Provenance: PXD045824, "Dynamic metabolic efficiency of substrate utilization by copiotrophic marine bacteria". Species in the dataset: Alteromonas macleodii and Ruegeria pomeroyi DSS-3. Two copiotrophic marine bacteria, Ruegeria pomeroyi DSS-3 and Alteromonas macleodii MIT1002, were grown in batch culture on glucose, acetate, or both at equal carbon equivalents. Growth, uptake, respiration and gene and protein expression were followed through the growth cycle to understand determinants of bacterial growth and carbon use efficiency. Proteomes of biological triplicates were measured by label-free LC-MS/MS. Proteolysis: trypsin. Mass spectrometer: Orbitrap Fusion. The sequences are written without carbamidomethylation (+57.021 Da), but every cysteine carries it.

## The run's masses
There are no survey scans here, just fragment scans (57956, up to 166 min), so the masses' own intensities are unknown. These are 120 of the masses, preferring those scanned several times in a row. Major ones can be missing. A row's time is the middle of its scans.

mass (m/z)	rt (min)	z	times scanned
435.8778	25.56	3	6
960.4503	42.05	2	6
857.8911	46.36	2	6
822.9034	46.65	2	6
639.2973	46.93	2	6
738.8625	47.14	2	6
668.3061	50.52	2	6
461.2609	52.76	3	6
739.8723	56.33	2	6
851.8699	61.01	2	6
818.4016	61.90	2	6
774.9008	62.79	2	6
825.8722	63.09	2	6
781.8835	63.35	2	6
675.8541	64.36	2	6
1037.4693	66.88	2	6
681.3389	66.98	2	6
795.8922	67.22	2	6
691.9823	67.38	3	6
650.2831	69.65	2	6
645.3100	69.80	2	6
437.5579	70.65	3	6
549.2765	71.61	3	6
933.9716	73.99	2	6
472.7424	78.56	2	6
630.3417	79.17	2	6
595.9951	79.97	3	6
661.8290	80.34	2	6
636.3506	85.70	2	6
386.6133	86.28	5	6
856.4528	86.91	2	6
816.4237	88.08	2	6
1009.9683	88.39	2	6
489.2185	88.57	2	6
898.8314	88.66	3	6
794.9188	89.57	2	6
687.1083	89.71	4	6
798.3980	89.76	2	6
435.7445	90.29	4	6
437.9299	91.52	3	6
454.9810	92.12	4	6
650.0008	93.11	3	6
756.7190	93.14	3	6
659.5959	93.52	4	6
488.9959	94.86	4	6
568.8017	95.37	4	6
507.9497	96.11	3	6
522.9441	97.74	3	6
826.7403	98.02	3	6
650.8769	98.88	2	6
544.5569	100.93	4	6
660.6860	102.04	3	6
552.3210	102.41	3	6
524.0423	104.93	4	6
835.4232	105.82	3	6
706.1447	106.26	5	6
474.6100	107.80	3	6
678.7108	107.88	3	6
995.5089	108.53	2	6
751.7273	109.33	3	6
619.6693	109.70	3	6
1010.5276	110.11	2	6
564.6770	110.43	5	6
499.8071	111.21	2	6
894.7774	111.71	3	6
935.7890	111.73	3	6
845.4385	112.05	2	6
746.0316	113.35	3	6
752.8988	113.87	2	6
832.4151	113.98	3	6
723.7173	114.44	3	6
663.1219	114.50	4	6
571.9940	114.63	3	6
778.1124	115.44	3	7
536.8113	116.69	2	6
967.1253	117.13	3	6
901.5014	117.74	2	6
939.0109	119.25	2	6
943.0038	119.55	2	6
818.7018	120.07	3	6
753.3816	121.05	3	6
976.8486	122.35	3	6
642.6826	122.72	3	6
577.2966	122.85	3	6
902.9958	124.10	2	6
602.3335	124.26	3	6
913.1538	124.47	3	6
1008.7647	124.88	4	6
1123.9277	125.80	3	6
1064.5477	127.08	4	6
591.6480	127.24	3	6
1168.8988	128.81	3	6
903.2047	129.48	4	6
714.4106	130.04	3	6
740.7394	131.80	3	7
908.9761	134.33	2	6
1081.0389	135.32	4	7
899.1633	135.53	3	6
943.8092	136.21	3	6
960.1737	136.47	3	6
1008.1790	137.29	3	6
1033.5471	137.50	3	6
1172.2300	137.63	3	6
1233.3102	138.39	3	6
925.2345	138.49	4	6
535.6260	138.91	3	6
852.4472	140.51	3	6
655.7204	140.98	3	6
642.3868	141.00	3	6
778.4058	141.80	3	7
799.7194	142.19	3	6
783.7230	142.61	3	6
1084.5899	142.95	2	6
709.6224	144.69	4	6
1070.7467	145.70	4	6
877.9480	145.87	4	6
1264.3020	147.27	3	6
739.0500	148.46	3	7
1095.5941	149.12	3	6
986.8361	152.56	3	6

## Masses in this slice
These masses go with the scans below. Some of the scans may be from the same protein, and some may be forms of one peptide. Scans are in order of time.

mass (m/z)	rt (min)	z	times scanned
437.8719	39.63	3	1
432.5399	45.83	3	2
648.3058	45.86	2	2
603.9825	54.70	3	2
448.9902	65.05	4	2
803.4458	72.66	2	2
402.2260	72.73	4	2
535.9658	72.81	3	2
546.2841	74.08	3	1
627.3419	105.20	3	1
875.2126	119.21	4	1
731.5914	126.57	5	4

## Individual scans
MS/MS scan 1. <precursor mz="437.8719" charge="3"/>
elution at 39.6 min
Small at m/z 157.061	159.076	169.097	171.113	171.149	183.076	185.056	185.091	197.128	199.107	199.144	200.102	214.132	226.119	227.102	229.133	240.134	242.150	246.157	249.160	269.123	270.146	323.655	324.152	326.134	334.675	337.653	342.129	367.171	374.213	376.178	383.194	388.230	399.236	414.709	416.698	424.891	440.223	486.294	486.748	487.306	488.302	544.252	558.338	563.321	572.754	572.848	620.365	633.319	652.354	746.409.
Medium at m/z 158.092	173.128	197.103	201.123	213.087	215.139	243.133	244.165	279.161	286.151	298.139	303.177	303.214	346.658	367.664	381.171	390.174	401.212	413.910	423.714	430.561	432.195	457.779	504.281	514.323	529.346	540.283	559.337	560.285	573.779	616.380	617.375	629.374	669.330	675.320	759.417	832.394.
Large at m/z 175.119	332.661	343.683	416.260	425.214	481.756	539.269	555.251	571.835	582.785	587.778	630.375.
Best match: M[Oxidation]SDLYERPER [0.99]
Source protein: Threonine synthase (thrC, Q5LNY2)
Annotated peaks: {"158.09": "y1-NH3", "175.12": "y1", "279.16": "y4++", "286.15": "y2-H2O", "334.68": "y5-H2O++", "343.68": "y5++", "401.21": "y3", "416.70": "y6-NH3++", "425.21": "y6++", "432.20": "parent-NH3+++", "481.76": "y7++", "539.27": "y8++", "540.28": "y4-NH3", "573.78": "y9-H2O++", "582.79": "y9++", "669.33": "y5-NH3", "832.39": "y6-NH3"}

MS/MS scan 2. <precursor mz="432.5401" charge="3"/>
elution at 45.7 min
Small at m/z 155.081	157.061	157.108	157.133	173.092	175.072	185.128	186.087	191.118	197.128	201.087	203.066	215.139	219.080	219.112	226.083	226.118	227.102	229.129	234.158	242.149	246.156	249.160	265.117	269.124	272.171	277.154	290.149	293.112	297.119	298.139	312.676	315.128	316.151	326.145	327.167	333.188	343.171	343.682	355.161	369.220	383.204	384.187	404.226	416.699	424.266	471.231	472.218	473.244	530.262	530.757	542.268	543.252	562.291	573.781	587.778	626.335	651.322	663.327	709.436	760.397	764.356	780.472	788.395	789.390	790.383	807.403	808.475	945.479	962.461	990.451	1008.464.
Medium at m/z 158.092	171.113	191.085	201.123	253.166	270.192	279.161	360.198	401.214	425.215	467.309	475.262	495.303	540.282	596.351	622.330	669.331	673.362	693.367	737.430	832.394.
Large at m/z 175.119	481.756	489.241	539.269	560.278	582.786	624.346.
Relative to scan 1, this peptide measures about 16.00 Da lighter. Shared peaks include that scan's y1, y3, y4++, y5++, y6++, y7++, y8++ and y9++.
Best match: MSDLYERPER [0.99]
Source protein: Threonine synthase (thrC, Q5LNY2)
Annotated peaks: {"157.11": "y1-H2O", "158.09": "y1-NH3", "175.12": "y1", "191.09": "a2", "219.08": "b2", "279.16": "y4++", "298.14": "int(SDL-H2O)", "316.15": "int(SDL)", "343.68": "y5++", "383.20": "y3-H2O", "384.19": "y3-NH3", "401.21": "y3", "416.70": "y6-NH3++", "425.22": "y6++", "473.24": "y7-NH3++", "481.76": "y7++", "530.26": "y8-H2O++", "530.76": "y8-NH3++", "539.27": "y8++", "573.78": "y9-H2O++", "582.79": "y9++", "669.33": "y5-NH3", "832.39": "y6-NH3", "945.48": "y7-NH3"}
Further peaks fit a co-eluting peptide: LRPGAELAENAR/3 at m/z 432.91, with y2 246.16, b2 270.19, y3 360.20, b4 424.27, y4 489.24, b5 495.30, y5 560.28, b6 624.35, y6 673.36, b7 737.43

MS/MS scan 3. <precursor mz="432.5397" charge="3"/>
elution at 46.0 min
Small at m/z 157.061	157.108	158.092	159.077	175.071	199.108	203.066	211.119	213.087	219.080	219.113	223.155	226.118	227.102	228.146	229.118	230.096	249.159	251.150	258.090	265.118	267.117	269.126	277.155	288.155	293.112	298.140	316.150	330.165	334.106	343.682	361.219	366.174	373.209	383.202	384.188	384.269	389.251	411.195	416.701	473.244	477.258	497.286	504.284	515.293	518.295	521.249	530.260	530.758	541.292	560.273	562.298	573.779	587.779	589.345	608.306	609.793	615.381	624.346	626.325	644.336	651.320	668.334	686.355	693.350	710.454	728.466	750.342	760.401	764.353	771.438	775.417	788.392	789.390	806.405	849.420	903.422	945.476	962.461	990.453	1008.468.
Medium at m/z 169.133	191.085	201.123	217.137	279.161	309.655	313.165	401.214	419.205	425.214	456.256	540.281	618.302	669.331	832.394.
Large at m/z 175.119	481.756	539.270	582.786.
The same precursor as scan 2 and at about the same time. Shared peaks include that scan's y1, y3, y4++, y5++, y6++, y7++, y8++ and y9++.
Best match: MSDLYERPER [0.99]
Source protein: Threonine synthase (thrC, Q5LNY2)
Annotated peaks: {"157.11": "y1-H2O", "158.09": "y1-NH3", "175.07": "int(SD-CO)", "175.12": "y1", "191.09": "a2", "199.11": "int(PE-CO)", "201.12": "int(DL-CO)", "203.07": "int(SD)", "219.08": "b2", "227.10": "int(PE)", "229.12": "int(DL)", "249.16": "int(LY-CO)", "265.12": "int(YE-CO)", "277.16": "int(LY)", "279.16": "y4++", "293.11": "int(YE)", "298.14": "int(SDL-H2O)", "316.15": "int(SDL)", "334.11": "b3", "343.68": "y5++", "383.20": "y3-H2O", "384.19": "y3-NH3", "401.21": "y3", "416.70": "y6-NH3++", "425.21": "y6++", "473.24": "y7-NH3++", "481.76": "y7++", "530.26": "y8-H2O++", "530.76": "y8-NH3++", "539.27": "y8++", "562.30": "int(LYER)", "573.78": "y9-H2O++", "582.79": "y9++", "669.33": "y5-NH3", "686.36": "y5", "832.39": "y6-NH3", "849.42": "y6", "945.48": "y7-NH3"}

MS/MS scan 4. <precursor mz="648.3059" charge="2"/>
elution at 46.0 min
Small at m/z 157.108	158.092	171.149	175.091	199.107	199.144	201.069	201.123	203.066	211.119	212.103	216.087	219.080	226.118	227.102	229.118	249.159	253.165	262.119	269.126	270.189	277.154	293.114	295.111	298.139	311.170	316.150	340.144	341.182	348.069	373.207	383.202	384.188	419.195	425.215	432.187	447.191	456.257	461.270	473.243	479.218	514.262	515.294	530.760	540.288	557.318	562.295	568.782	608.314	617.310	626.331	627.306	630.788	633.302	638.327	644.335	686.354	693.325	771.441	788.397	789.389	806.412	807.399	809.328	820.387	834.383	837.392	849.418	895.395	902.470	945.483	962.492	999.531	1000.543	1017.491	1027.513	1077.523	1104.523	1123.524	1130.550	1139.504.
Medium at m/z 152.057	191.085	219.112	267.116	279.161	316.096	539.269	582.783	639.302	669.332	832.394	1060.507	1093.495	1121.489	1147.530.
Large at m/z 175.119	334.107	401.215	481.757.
Same neutral mass as scan 3, at another charge and at about the same time. Shared peaks include scan 3's y1, y3, y5, y6, y6++, y7++, y8++ and y9++.
Best match: MSDLYERPER [0.99]
Source protein: Threonine synthase (thrC, Q5LNY2)
Annotated peaks: {"157.11": "y1-H2O", "158.09": "y1-NH3", "175.12": "y1", "191.09": "a2", "199.11": "int(PE-CO)", "201.07": "b2-H2O", "201.12": "int(DL-CO)", "203.07": "int(SD)", "219.08": "b2", "227.10": "int(PE)", "229.12": "int(DL)", "249.16": "int(LY-CO)", "277.15": "int(LY)", "293.11": "int(YE)", "298.14": "int(SDL-H2O)", "316.10": "b3-H2O", "316.15": "int(SDL)", "334.11": "b3", "383.20": "y3-H2O", "384.19": "y3-NH3", "401.22": "y3", "419.20": "a4", "425.22": "y6++", "447.19": "b4", "473.24": "y7-NH3++", "481.76": "y7++", "530.76": "y8-NH3++", "539.27": "y8++", "540.29": "y4-NH3", "557.32": "y4", "562.30": "int(LYER)", "582.78": "y9++", "639.30": "parent-H2O++", "669.33": "y5-NH3", "686.35": "y5", "832.39": "y6-NH3", "849.42": "y6", "895.40": "b7", "945.48": "y7-NH3", "962.49": "y7", "1060.51": "y8-NH3", "1077.52": "y8", "1093.50": "a9", "1121.49": "b9", "1147.53": "y9-NH3"}

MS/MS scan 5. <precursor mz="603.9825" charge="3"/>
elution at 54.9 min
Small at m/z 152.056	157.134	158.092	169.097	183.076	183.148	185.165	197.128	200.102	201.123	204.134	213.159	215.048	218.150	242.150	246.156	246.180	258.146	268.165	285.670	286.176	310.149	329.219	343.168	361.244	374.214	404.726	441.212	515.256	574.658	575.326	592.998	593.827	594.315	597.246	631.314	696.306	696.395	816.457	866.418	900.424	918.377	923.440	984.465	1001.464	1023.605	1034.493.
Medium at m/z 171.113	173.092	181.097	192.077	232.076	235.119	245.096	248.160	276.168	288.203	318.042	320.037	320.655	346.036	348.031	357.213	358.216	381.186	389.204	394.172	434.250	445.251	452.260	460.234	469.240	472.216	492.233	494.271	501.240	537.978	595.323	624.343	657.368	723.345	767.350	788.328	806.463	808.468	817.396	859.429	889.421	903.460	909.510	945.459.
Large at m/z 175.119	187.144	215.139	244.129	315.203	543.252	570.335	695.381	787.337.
Best match: RADEAPM[Oxidation]ITLATAHPAK with an M+1 precursor [0.99]
Source protein: Threonine synthase (thrC, Q5LNY2)
Annotated peaks: {"201.12": "y2-NH3", "218.15": "y2", "244.13": "int(ATA)", "268.17": "int(TLA-H2O)", "286.18": "int(TLA)", "310.15": "int(TAH)", "315.20": "y3", "320.66": "b6++", "343.17": "b3", "357.21": "int(LATA)", "381.19": "int(ATAH)", "394.17": "b7++", "434.25": "y4-H2O", "452.26": "y4", "472.22": "b4", "492.23": "b9-H2O++", "501.24": "b9++", "515.26": "a5", "543.25": "b5", "624.34": "y6", "695.38": "y7", "787.34": "b7", "808.47": "y8", "900.42": "b8", "909.51": "y9", "1001.46": "b9"}

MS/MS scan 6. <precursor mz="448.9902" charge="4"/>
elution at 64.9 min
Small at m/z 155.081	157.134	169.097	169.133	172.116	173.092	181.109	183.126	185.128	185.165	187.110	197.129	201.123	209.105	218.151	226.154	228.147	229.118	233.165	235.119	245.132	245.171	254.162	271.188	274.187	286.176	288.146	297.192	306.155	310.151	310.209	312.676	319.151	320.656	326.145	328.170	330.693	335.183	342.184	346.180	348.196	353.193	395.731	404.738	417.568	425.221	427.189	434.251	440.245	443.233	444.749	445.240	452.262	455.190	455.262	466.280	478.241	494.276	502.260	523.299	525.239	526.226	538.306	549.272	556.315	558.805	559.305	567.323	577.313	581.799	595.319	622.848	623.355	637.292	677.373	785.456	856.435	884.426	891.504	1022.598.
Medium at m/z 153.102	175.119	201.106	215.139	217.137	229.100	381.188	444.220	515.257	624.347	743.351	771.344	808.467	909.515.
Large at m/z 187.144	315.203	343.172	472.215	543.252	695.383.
Best match: RADEAPMITLATAHPAK [0.99]
Source protein: Threonine synthase (thrC, Q5LNY2)
Annotated peaks: {"155.08": "int(AT-H2O)", "157.13": "int(LA-CO)", "169.10": "int(AP)", "173.09": "int(AT)", "181.11": "int(AH-CO)", "185.13": "int(LA)", "187.14": "int(IT-CO)", "197.13": "int(IT-H2O)", "201.11": "int(PM-CO)", "201.12": "y2-NH3", "209.11": "int(AH)", "215.14": "int(IT)", "217.14": "int(MI-CO)", "218.15": "y2", "228.15": "b2", "229.10": "int(PM)", "235.12": "int(HP)", "245.13": "int(MI)", "286.18": "int(TLA)", "297.19": "y3-H2O", "306.16": "int(AHP)", "310.15": "int(TAH)", "312.68": "y6++", "315.20": "y3", "320.66": "b6++", "326.15": "b3-NH3", "328.17": "int(MIT-H2O)", "342.18": "int(PMI)", "343.17": "b3", "346.18": "int(MIT)", "348.20": "y7++", "381.19": "int(ATAH)", "395.73": "y8-H2O++", "404.74": "y8++", "417.57": "y12+++", "434.25": "y4-H2O", "443.23": "int(PMIT)", "444.22": "a4", "452.26": "y4", "455.19": "b4-NH3", "455.26": "y9++", "472.22": "b4", "515.26": "a5", "523.30": "y5", "525.24": "b5-H2O", "526.23": "b5-NH3", "543.25": "b5", "556.32": "int(PMITL)", "624.35": "y6", "677.37": "y7-H2O", "695.38": "y7", "743.35": "a7", "771.34": "b7", "808.47": "y8", "856.44": "a8", "884.43": "b8", "891.50": "y9-H2O", "909.52": "y9", "1022.60": "y10"}

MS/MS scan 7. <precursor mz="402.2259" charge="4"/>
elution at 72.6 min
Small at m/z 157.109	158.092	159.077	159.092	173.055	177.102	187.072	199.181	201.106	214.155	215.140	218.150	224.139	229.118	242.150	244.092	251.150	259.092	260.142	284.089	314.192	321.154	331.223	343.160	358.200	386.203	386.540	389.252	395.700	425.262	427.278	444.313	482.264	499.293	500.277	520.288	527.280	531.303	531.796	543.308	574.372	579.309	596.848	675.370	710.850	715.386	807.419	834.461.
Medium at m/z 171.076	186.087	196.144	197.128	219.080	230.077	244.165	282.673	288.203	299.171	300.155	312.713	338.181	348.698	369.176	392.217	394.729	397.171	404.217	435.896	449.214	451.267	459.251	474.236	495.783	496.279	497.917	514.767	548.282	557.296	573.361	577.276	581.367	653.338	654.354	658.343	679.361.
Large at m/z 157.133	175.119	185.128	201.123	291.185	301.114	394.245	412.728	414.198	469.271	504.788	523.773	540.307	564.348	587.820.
Best match: IANDLAALQDHIRR [0.99]
Source protein: Threonine synthase (thrC, Q5LNY2)
Annotated peaks: {"157.11": "y1-H2O", "157.13": "a2", "158.09": "y1-NH3", "175.12": "y1", "185.13": "b2", "186.09": "int(AN)", "201.12": "int(DL-CO)", "214.16": "int(LQ-CO)", "229.12": "int(DL)", "230.08": "int(ND)", "242.15": "int(LQ)", "244.09": "int(QD)", "251.15": "int(HI)", "282.67": "y4-NH3++", "291.19": "y4++", "299.17": "b3", "300.16": "int(DLA)", "301.11": "int(AND)", "314.19": "y2-NH3", "331.22": "y2", "343.16": "int(NDL)", "348.70": "y5++", "386.20": "a4", "397.17": "b4-NH3", "404.22": "y6-NH3++", "412.73": "y6++", "414.20": "b4", "427.28": "y3-NH3", "469.27": "y7++", "495.78": "y8-H2O++", "496.28": "y8-NH3++", "504.79": "y8++", "527.28": "b5", "531.30": "y9-H2O++", "531.80": "y9-NH3++", "540.31": "y9++", "581.37": "y4", "596.85": "y10++", "679.36": "y5-NH3", "807.42": "y6-NH3"}

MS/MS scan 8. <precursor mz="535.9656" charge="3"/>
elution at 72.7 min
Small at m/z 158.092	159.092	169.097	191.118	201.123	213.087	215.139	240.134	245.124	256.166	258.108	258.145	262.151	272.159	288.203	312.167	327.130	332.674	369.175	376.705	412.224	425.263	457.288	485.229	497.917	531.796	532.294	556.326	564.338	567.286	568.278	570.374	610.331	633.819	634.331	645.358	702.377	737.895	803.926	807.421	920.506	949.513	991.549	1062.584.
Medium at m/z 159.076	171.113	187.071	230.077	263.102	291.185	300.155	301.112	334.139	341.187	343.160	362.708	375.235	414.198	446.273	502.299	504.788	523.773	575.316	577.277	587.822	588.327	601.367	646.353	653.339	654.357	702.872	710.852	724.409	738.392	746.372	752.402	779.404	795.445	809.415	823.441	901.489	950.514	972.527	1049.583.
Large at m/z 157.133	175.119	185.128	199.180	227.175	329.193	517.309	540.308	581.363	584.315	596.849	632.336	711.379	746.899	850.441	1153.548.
Same neutral mass as scan 7, in a different charge state and at about the same time. Shared peaks include scan 7's b2, b4, y1, y4, y4++, y8++, y9++ and y10++.
Best match: IANDLAALQDHIRR [0.99]
Source protein: Threonine synthase (thrC, Q5LNY2)
Annotated peaks: {"157.13": "a2", "158.09": "y1-NH3", "175.12": "y1", "185.13": "b2", "256.17": "int(LAA)", "291.19": "y4++", "300.16": "int(DLA)", "301.11": "int(AND)", "343.16": "int(NDL)", "414.20": "b4", "504.79": "y8++", "531.80": "y9-NH3++", "532.29": "y9-NH3++ M+1", "540.31": "y9++", "564.34": "y4-NH3", "581.36": "y4", "596.85": "y10++", "645.36": "y11-H2O++", "654.36": "y11++", "702.38": "y12-H2O++", "702.87": "y12-NH3++", "711.38": "y12++", "737.90": "y13-H2O++", "738.39": "y13-NH3++", "746.90": "y13++", "807.42": "y6-NH3", "920.51": "y7-NH3", "991.55": "y8-NH3", "1062.58": "y9-NH3"}

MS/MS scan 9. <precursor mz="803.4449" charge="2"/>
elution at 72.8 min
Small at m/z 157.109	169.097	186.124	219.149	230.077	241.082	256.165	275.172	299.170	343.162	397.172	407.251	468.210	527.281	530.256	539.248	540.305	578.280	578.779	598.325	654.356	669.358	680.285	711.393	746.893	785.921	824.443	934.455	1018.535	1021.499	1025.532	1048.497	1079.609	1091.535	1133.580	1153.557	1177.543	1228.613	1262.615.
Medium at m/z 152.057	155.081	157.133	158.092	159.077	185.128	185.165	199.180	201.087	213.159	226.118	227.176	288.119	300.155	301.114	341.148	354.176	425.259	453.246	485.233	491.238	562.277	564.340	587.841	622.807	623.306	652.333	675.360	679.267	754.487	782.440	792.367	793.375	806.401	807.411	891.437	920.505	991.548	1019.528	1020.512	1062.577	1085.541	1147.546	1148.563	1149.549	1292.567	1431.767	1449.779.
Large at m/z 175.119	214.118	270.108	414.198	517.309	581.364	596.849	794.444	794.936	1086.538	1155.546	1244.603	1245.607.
The same neutral mass as scan 8, at another charge and at about the same time. Recurring here: scan 8's b4, y1, y4, y9++, y10++, y11++, y12++ and y13++.
Best match: IANDLAALQDHIRR [0.99]
Source protein: Threonine synthase (thrC, Q5LNY2)
Annotated peaks: {"157.11": "y1-H2O", "157.13": "a2", "158.09": "y1-NH3", "175.12": "y1", "185.13": "b2", "256.17": "int(LAA)", "299.17": "b3", "300.16": "int(DLA)", "301.11": "int(AND)", "343.16": "int(NDL)", "397.17": "b4-NH3", "407.25": "int(HIR)", "414.20": "b4", "527.28": "b5", "540.31": "y9++", "564.34": "y4-NH3", "581.36": "y4", "587.84": "y10-H2O++", "596.85": "y10++", "598.33": "b6", "652.33": "b7-NH3", "654.36": "y11++", "669.36": "b7", "711.39": "y12++", "746.89": "y13++", "782.44": "b8", "794.44": "parent-H2O++", "794.94": "parent-NH3++", "807.41": "y6-NH3", "824.44": "y6", "920.51": "y7-NH3", "991.55": "y8-NH3", "1025.53": "b10", "1062.58": "y9-NH3", "1079.61": "y9", "1431.77": "b13"}
Further peaks fit a co-eluting peptide: VNVDENQMIAGQMR/2 at m/z 802.88, with b2 214.12, y4 491.24, y5 562.28, y6 675.36, y7 806.40, y8 934.46, y9 1048.50, y10 1177.54, y11 1292.57

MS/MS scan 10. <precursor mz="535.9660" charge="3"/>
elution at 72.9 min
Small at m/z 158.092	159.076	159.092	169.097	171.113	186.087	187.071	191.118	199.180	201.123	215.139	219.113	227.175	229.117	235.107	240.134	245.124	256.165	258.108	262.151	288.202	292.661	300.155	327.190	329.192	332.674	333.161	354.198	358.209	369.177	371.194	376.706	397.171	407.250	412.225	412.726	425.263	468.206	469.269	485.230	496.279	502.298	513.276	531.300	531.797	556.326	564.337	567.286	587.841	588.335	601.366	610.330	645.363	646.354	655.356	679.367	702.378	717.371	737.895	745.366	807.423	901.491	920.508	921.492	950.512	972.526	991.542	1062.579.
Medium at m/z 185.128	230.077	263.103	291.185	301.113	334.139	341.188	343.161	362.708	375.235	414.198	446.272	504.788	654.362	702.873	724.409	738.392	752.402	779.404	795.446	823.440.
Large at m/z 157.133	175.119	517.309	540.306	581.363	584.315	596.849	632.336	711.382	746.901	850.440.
The same neutral mass as scan 9, at another charge and at about the same time. Recurring here: scan 9's b4, y1, y4, y9++, y10++, y11++, y12++ and y13++.
Best match: IANDLAALQDHIRR [0.99]
Source protein: Threonine synthase (thrC, Q5LNY2)
Annotated peaks: {"157.13": "a2", "158.09": "y1-NH3", "175.12": "y1", "185.13": "b2", "186.09": "int(AN)", "201.12": "int(DL-CO)", "229.12": "int(DL)", "230.08": "int(ND)", "256.17": "int(LAA)", "291.19": "y4++", "300.16": "int(DLA)", "301.11": "int(AND)", "343.16": "int(NDL)", "371.19": "int(DLAA)", "397.17": "b4-NH3", "407.25": "int(HIR)", "412.73": "y6++", "414.20": "b4", "469.27": "y7++", "496.28": "y8-NH3++", "504.79": "y8++", "531.30": "y9-H2O++", "531.80": "y9-NH3++", "540.31": "y9++", "564.34": "y4-NH3", "581.36": "y4", "587.84": "y10-H2O++", "588.34": "y10-NH3++", "596.85": "y10++", "645.36": "y11-H2O++", "654.36": "y11++", "679.37": "y5-NH3", "702.38": "y12-H2O++", "702.87": "y12-NH3++", "711.38": "y12++", "737.90": "y13-H2O++", "738.39": "y13-NH3++", "746.90": "y13++", "807.42": "y6-NH3", "920.51": "y7-NH3", "991.54": "y8-NH3", "1062.58": "y9-NH3"}

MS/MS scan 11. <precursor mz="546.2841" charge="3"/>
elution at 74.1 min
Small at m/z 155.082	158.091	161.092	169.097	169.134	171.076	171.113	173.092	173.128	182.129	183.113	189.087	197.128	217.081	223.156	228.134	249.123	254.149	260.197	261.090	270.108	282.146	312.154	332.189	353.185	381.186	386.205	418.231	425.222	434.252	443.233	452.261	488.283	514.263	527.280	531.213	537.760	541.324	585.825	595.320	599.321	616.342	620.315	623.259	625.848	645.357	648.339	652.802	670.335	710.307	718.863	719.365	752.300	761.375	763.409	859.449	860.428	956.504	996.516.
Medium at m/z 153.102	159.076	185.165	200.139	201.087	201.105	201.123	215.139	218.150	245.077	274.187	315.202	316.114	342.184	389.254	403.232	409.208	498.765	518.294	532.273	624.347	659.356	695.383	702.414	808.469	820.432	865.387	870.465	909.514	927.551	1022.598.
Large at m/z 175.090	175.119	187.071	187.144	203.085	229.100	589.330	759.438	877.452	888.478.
Against scan 6, this peptide measures about 156.10 Da lighter. Shared peaks include that scan's y2, y3, y4, y6, y7, y8, y9 and y10. Shifted by that mass: that scan's b3 to 187.07 (b2 here), b4 to 316.11 (b3 here).
Best match: ADEAPMITLATAHPAK [0.99]
Source protein: Threonine synthase (thrC, Q5LNY2)
Annotated peaks: {"159.08": "a2", "187.07": "b2", "200.14": "y2-H2O", "201.12": "y2-NH3", "218.15": "y2", "315.20": "y3", "316.11": "b3", "434.25": "y4-H2O", "452.26": "y4", "624.35": "y6", "625.85": "y12++", "695.38": "y7", "808.47": "y8", "909.51": "y9", "1022.60": "y10"}
Further peaks fit a co-eluting peptide: VLKGEAPNTERPGAHLPPVDLEEVR/5 at m/z 545.50, with y1 175.12, y2 274.19, y3 403.23, y4 532.27, y5 645.36, y7 859.45, y8 956.50

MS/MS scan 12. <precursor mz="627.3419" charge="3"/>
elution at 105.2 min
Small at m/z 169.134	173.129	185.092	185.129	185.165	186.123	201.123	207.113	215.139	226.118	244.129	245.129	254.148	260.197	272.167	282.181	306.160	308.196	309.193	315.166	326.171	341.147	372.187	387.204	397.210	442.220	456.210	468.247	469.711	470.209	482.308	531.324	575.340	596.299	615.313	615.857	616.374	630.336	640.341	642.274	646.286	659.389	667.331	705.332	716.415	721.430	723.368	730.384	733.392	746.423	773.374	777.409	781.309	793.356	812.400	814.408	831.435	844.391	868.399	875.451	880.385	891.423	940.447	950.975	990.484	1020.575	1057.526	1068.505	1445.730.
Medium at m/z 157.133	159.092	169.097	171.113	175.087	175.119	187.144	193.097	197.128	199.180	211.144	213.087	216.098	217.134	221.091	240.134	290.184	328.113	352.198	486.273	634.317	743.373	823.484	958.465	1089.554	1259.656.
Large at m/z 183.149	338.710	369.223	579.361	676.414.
Best match: FPAAVEQASGVFPPLPPR [0.99]
Source protein: Threonine synthase (thrC, Q5LNY2)
Annotated peaks: {"169.10": "int(PA)", "171.11": "int(AV)", "175.12": "y1", "183.15": "int(PL-CO)", "211.14": "int(PL)", "216.10": "int(ASG)", "217.13": "a2", "226.12": "int(SGV-H2O)", "240.13": "int(PAA)", "244.13": "int(SGV)", "245.13": "b2", "290.18": "y5++", "308.20": "int(PPL)", "315.17": "int(ASGV)", "338.71": "y6++", "352.20": "y3-NH3", "369.22": "y3", "387.20": "b4", "468.25": "int(PAAVE)", "482.31": "y4", "486.27": "b5", "579.36": "y5", "615.31": "b6", "659.39": "y6-NH3", "676.41": "y6", "743.37": "b7", "814.41": "b8", "823.48": "y7", "940.45": "b10-H2O", "958.47": "b10", "1057.53": "b11"}

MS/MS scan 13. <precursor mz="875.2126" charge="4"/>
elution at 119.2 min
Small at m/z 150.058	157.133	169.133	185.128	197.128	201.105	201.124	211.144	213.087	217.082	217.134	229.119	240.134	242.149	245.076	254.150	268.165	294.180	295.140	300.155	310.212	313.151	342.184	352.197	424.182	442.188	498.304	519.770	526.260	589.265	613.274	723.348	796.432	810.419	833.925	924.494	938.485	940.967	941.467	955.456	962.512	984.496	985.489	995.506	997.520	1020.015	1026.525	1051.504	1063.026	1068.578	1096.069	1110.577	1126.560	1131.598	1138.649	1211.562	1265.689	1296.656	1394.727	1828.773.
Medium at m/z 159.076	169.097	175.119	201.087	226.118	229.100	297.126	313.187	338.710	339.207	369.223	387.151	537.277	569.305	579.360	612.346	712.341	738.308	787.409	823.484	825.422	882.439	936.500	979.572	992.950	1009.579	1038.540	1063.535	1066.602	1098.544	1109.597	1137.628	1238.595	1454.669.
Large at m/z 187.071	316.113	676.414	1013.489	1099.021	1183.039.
Relative to scan 12, this peptide measures about 1617.82 Da heavier. The peaks in common include scan 12's y1, y3, y5, y6, y6++ and y7.
Best match: ADEAPMITLATAHPAKFPAAVEQASGVFPPLPPR [0.90]
Source protein: Threonine synthase (thrC, Q5LNY2)
Annotated peaks: {"159.08": "a2", "175.12": "y1", "187.07": "b2", "240.13": "int(PAA)", "242.15": "int(AAV)", "300.16": "int(AVE)", "316.11": "b3", "338.71": "y6++", "342.18": "int(PMI)", "352.20": "y3-NH3", "369.22": "y3", "387.15": "b4", "579.36": "y5", "612.35": "int(PAKFPA)", "676.41": "y6", "796.43": "y31++++", "823.48": "y7", "941.47": "b28+++", "979.57": "y9", "1013.49": "b10", "1066.60": "y10", "1137.63": "y11", "1265.69": "y12", "1394.73": "y13"}
Further peaks fit a co-eluting peptide: VDGGFHVLGMPQSEFM/2 at m/z 875.90, with y1 150.06, y2 297.13, b6 613.27, b7 712.34, y6 738.31, b8 825.42, b12 1238.60, b14 1454.67

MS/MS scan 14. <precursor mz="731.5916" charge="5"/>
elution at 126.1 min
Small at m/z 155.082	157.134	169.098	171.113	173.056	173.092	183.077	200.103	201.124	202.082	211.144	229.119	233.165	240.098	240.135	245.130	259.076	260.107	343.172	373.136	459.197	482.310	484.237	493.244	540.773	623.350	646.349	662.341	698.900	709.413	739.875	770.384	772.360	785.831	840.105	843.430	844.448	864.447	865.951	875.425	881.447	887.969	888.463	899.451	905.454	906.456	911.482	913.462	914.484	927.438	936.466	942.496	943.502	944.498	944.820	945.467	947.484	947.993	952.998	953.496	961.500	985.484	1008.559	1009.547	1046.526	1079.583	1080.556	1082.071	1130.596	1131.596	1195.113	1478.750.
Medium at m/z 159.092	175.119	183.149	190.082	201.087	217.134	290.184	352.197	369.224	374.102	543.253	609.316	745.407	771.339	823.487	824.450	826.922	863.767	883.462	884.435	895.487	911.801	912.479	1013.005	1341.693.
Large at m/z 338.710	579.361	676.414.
Against scan 13, this peptide measures about 156.10 Da heavier. The peaks in common include scan 13's y1, y3, y5, y6, y6++ and y7. Shifted by that mass: that scan's b2 to 343.17 (b3 here), b4 to 543.25 (b5 here).
Best match: RADEAPMITLATAHPAKFPAAVEQASGVFPPLPPR [0.99]
Source protein: Threonine synthase (thrC, Q5LNY2)
Annotated peaks: {"155.08": "int(AT-H2O)", "169.10": "int(AP)", "171.11": "int(AV)", "173.09": "int(AT)", "175.12": "y1", "183.08": "int(EA-H2O)", "183.15": "int(PL-CO)", "200.10": "int(QA)", "201.09": "int(EA)", "201.12": "int(VE-CO)", "211.14": "int(PL)", "229.12": "int(VE)", "240.14": "int(PAA)", "245.13": "int(MI)", "290.18": "y5++", "338.71": "y6++", "343.17": "b3", "352.20": "y3-NH3", "369.22": "y3", "482.31": "y4", "484.24": "b9-H2O++", "493.24": "b9++", "540.77": "b10-H2O++", "543.25": "b5", "579.36": "y5", "662.34": "b13-H2O++", "676.41": "y6", "739.88": "b14++", "771.34": "b7", "823.49": "y7", "884.44": "b8", "887.97": "b17++", "888.46": "b17++ M+1", "944.50": "b28+++", "953.00": "b18-NH3++", "953.50": "b18-NH3++ M+1", "961.50": "b18++", "985.48": "b9", "1079.58": "y21-H2O++", "1080.56": "b10-H2O", "1130.60": "b22++", "1195.11": "b23++", "1341.69": "b13", "1478.75": "b14"}

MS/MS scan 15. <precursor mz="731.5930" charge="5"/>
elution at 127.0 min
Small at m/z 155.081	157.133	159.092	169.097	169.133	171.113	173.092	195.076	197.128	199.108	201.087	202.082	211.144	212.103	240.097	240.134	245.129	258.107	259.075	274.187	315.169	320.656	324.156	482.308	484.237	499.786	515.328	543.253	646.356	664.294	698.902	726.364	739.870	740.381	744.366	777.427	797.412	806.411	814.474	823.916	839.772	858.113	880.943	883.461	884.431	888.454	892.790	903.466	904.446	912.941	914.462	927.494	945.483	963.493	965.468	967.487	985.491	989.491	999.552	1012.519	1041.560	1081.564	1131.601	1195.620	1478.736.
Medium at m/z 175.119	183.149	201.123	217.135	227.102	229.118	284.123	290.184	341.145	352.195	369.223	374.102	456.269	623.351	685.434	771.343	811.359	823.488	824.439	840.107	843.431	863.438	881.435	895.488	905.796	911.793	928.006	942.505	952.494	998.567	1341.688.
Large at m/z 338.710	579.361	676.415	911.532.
Same precursor as scan 14. Shared peaks include that scan's y1, y3, y4, y5, y5++, y6, y6++ and y7.
Best match: RADEAPMITLATAHPAKFPAAVEQASGVFPPLPPR [0.90]
Source protein: Threonine synthase (thrC, Q5LNY2)
Annotated peaks: {"175.12": "y1", "240.13": "int(PAA)", "290.18": "y5++", "315.17": "int(ASGV)", "320.66": "b6++", "338.71": "y6++", "352.20": "y3-NH3", "369.22": "y3", "482.31": "y4", "484.24": "b9-H2O++", "543.25": "b5", "579.36": "y5", "676.42": "y6", "739.87": "b14++", "771.34": "b7", "823.49": "y7", "823.92": "b16++", "839.77": "b24+++", "840.11": "b24+++ M+1", "863.44": "b25+++", "884.43": "b8", "952.49": "b18-H2O++", "985.49": "b9", "1341.69": "b13", "1478.74": "b14"}

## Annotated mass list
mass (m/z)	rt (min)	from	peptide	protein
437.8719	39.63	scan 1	M[Oxidation]SDLYERPER	thrC
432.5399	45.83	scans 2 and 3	MSDLYERPER	thrC
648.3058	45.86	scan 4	MSDLYERPER	thrC
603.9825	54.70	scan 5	RADEAPM[Oxidation]ITLATAHPAK with an M+1 precursor	thrC
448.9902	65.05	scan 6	RADEAPMITLATAHPAK	thrC
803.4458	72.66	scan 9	IANDLAALQDHIRR	thrC
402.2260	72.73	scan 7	IANDLAALQDHIRR	thrC
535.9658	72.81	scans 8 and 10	IANDLAALQDHIRR	thrC
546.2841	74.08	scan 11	ADEAPMITLATAHPAK	thrC
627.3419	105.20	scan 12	FPAAVEQASGVFPPLPPR	thrC
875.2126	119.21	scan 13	ADEAPMITLATAHPAKFPAAVEQASGVFPPLPPR	thrC
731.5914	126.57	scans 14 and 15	RADEAPMITLATAHPAKFPAAVEQASGVFPPLPPR	thrC

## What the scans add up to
- Scans 1, 2, 3, 4, 5, 6, 7, 8, 9, 10, 11, 12, 13, 14 and 15: 7 peptides of Threonine synthase (thrC, Q5LNY2). These scans cover residues 398-442 and 446-459 of its 463 residues.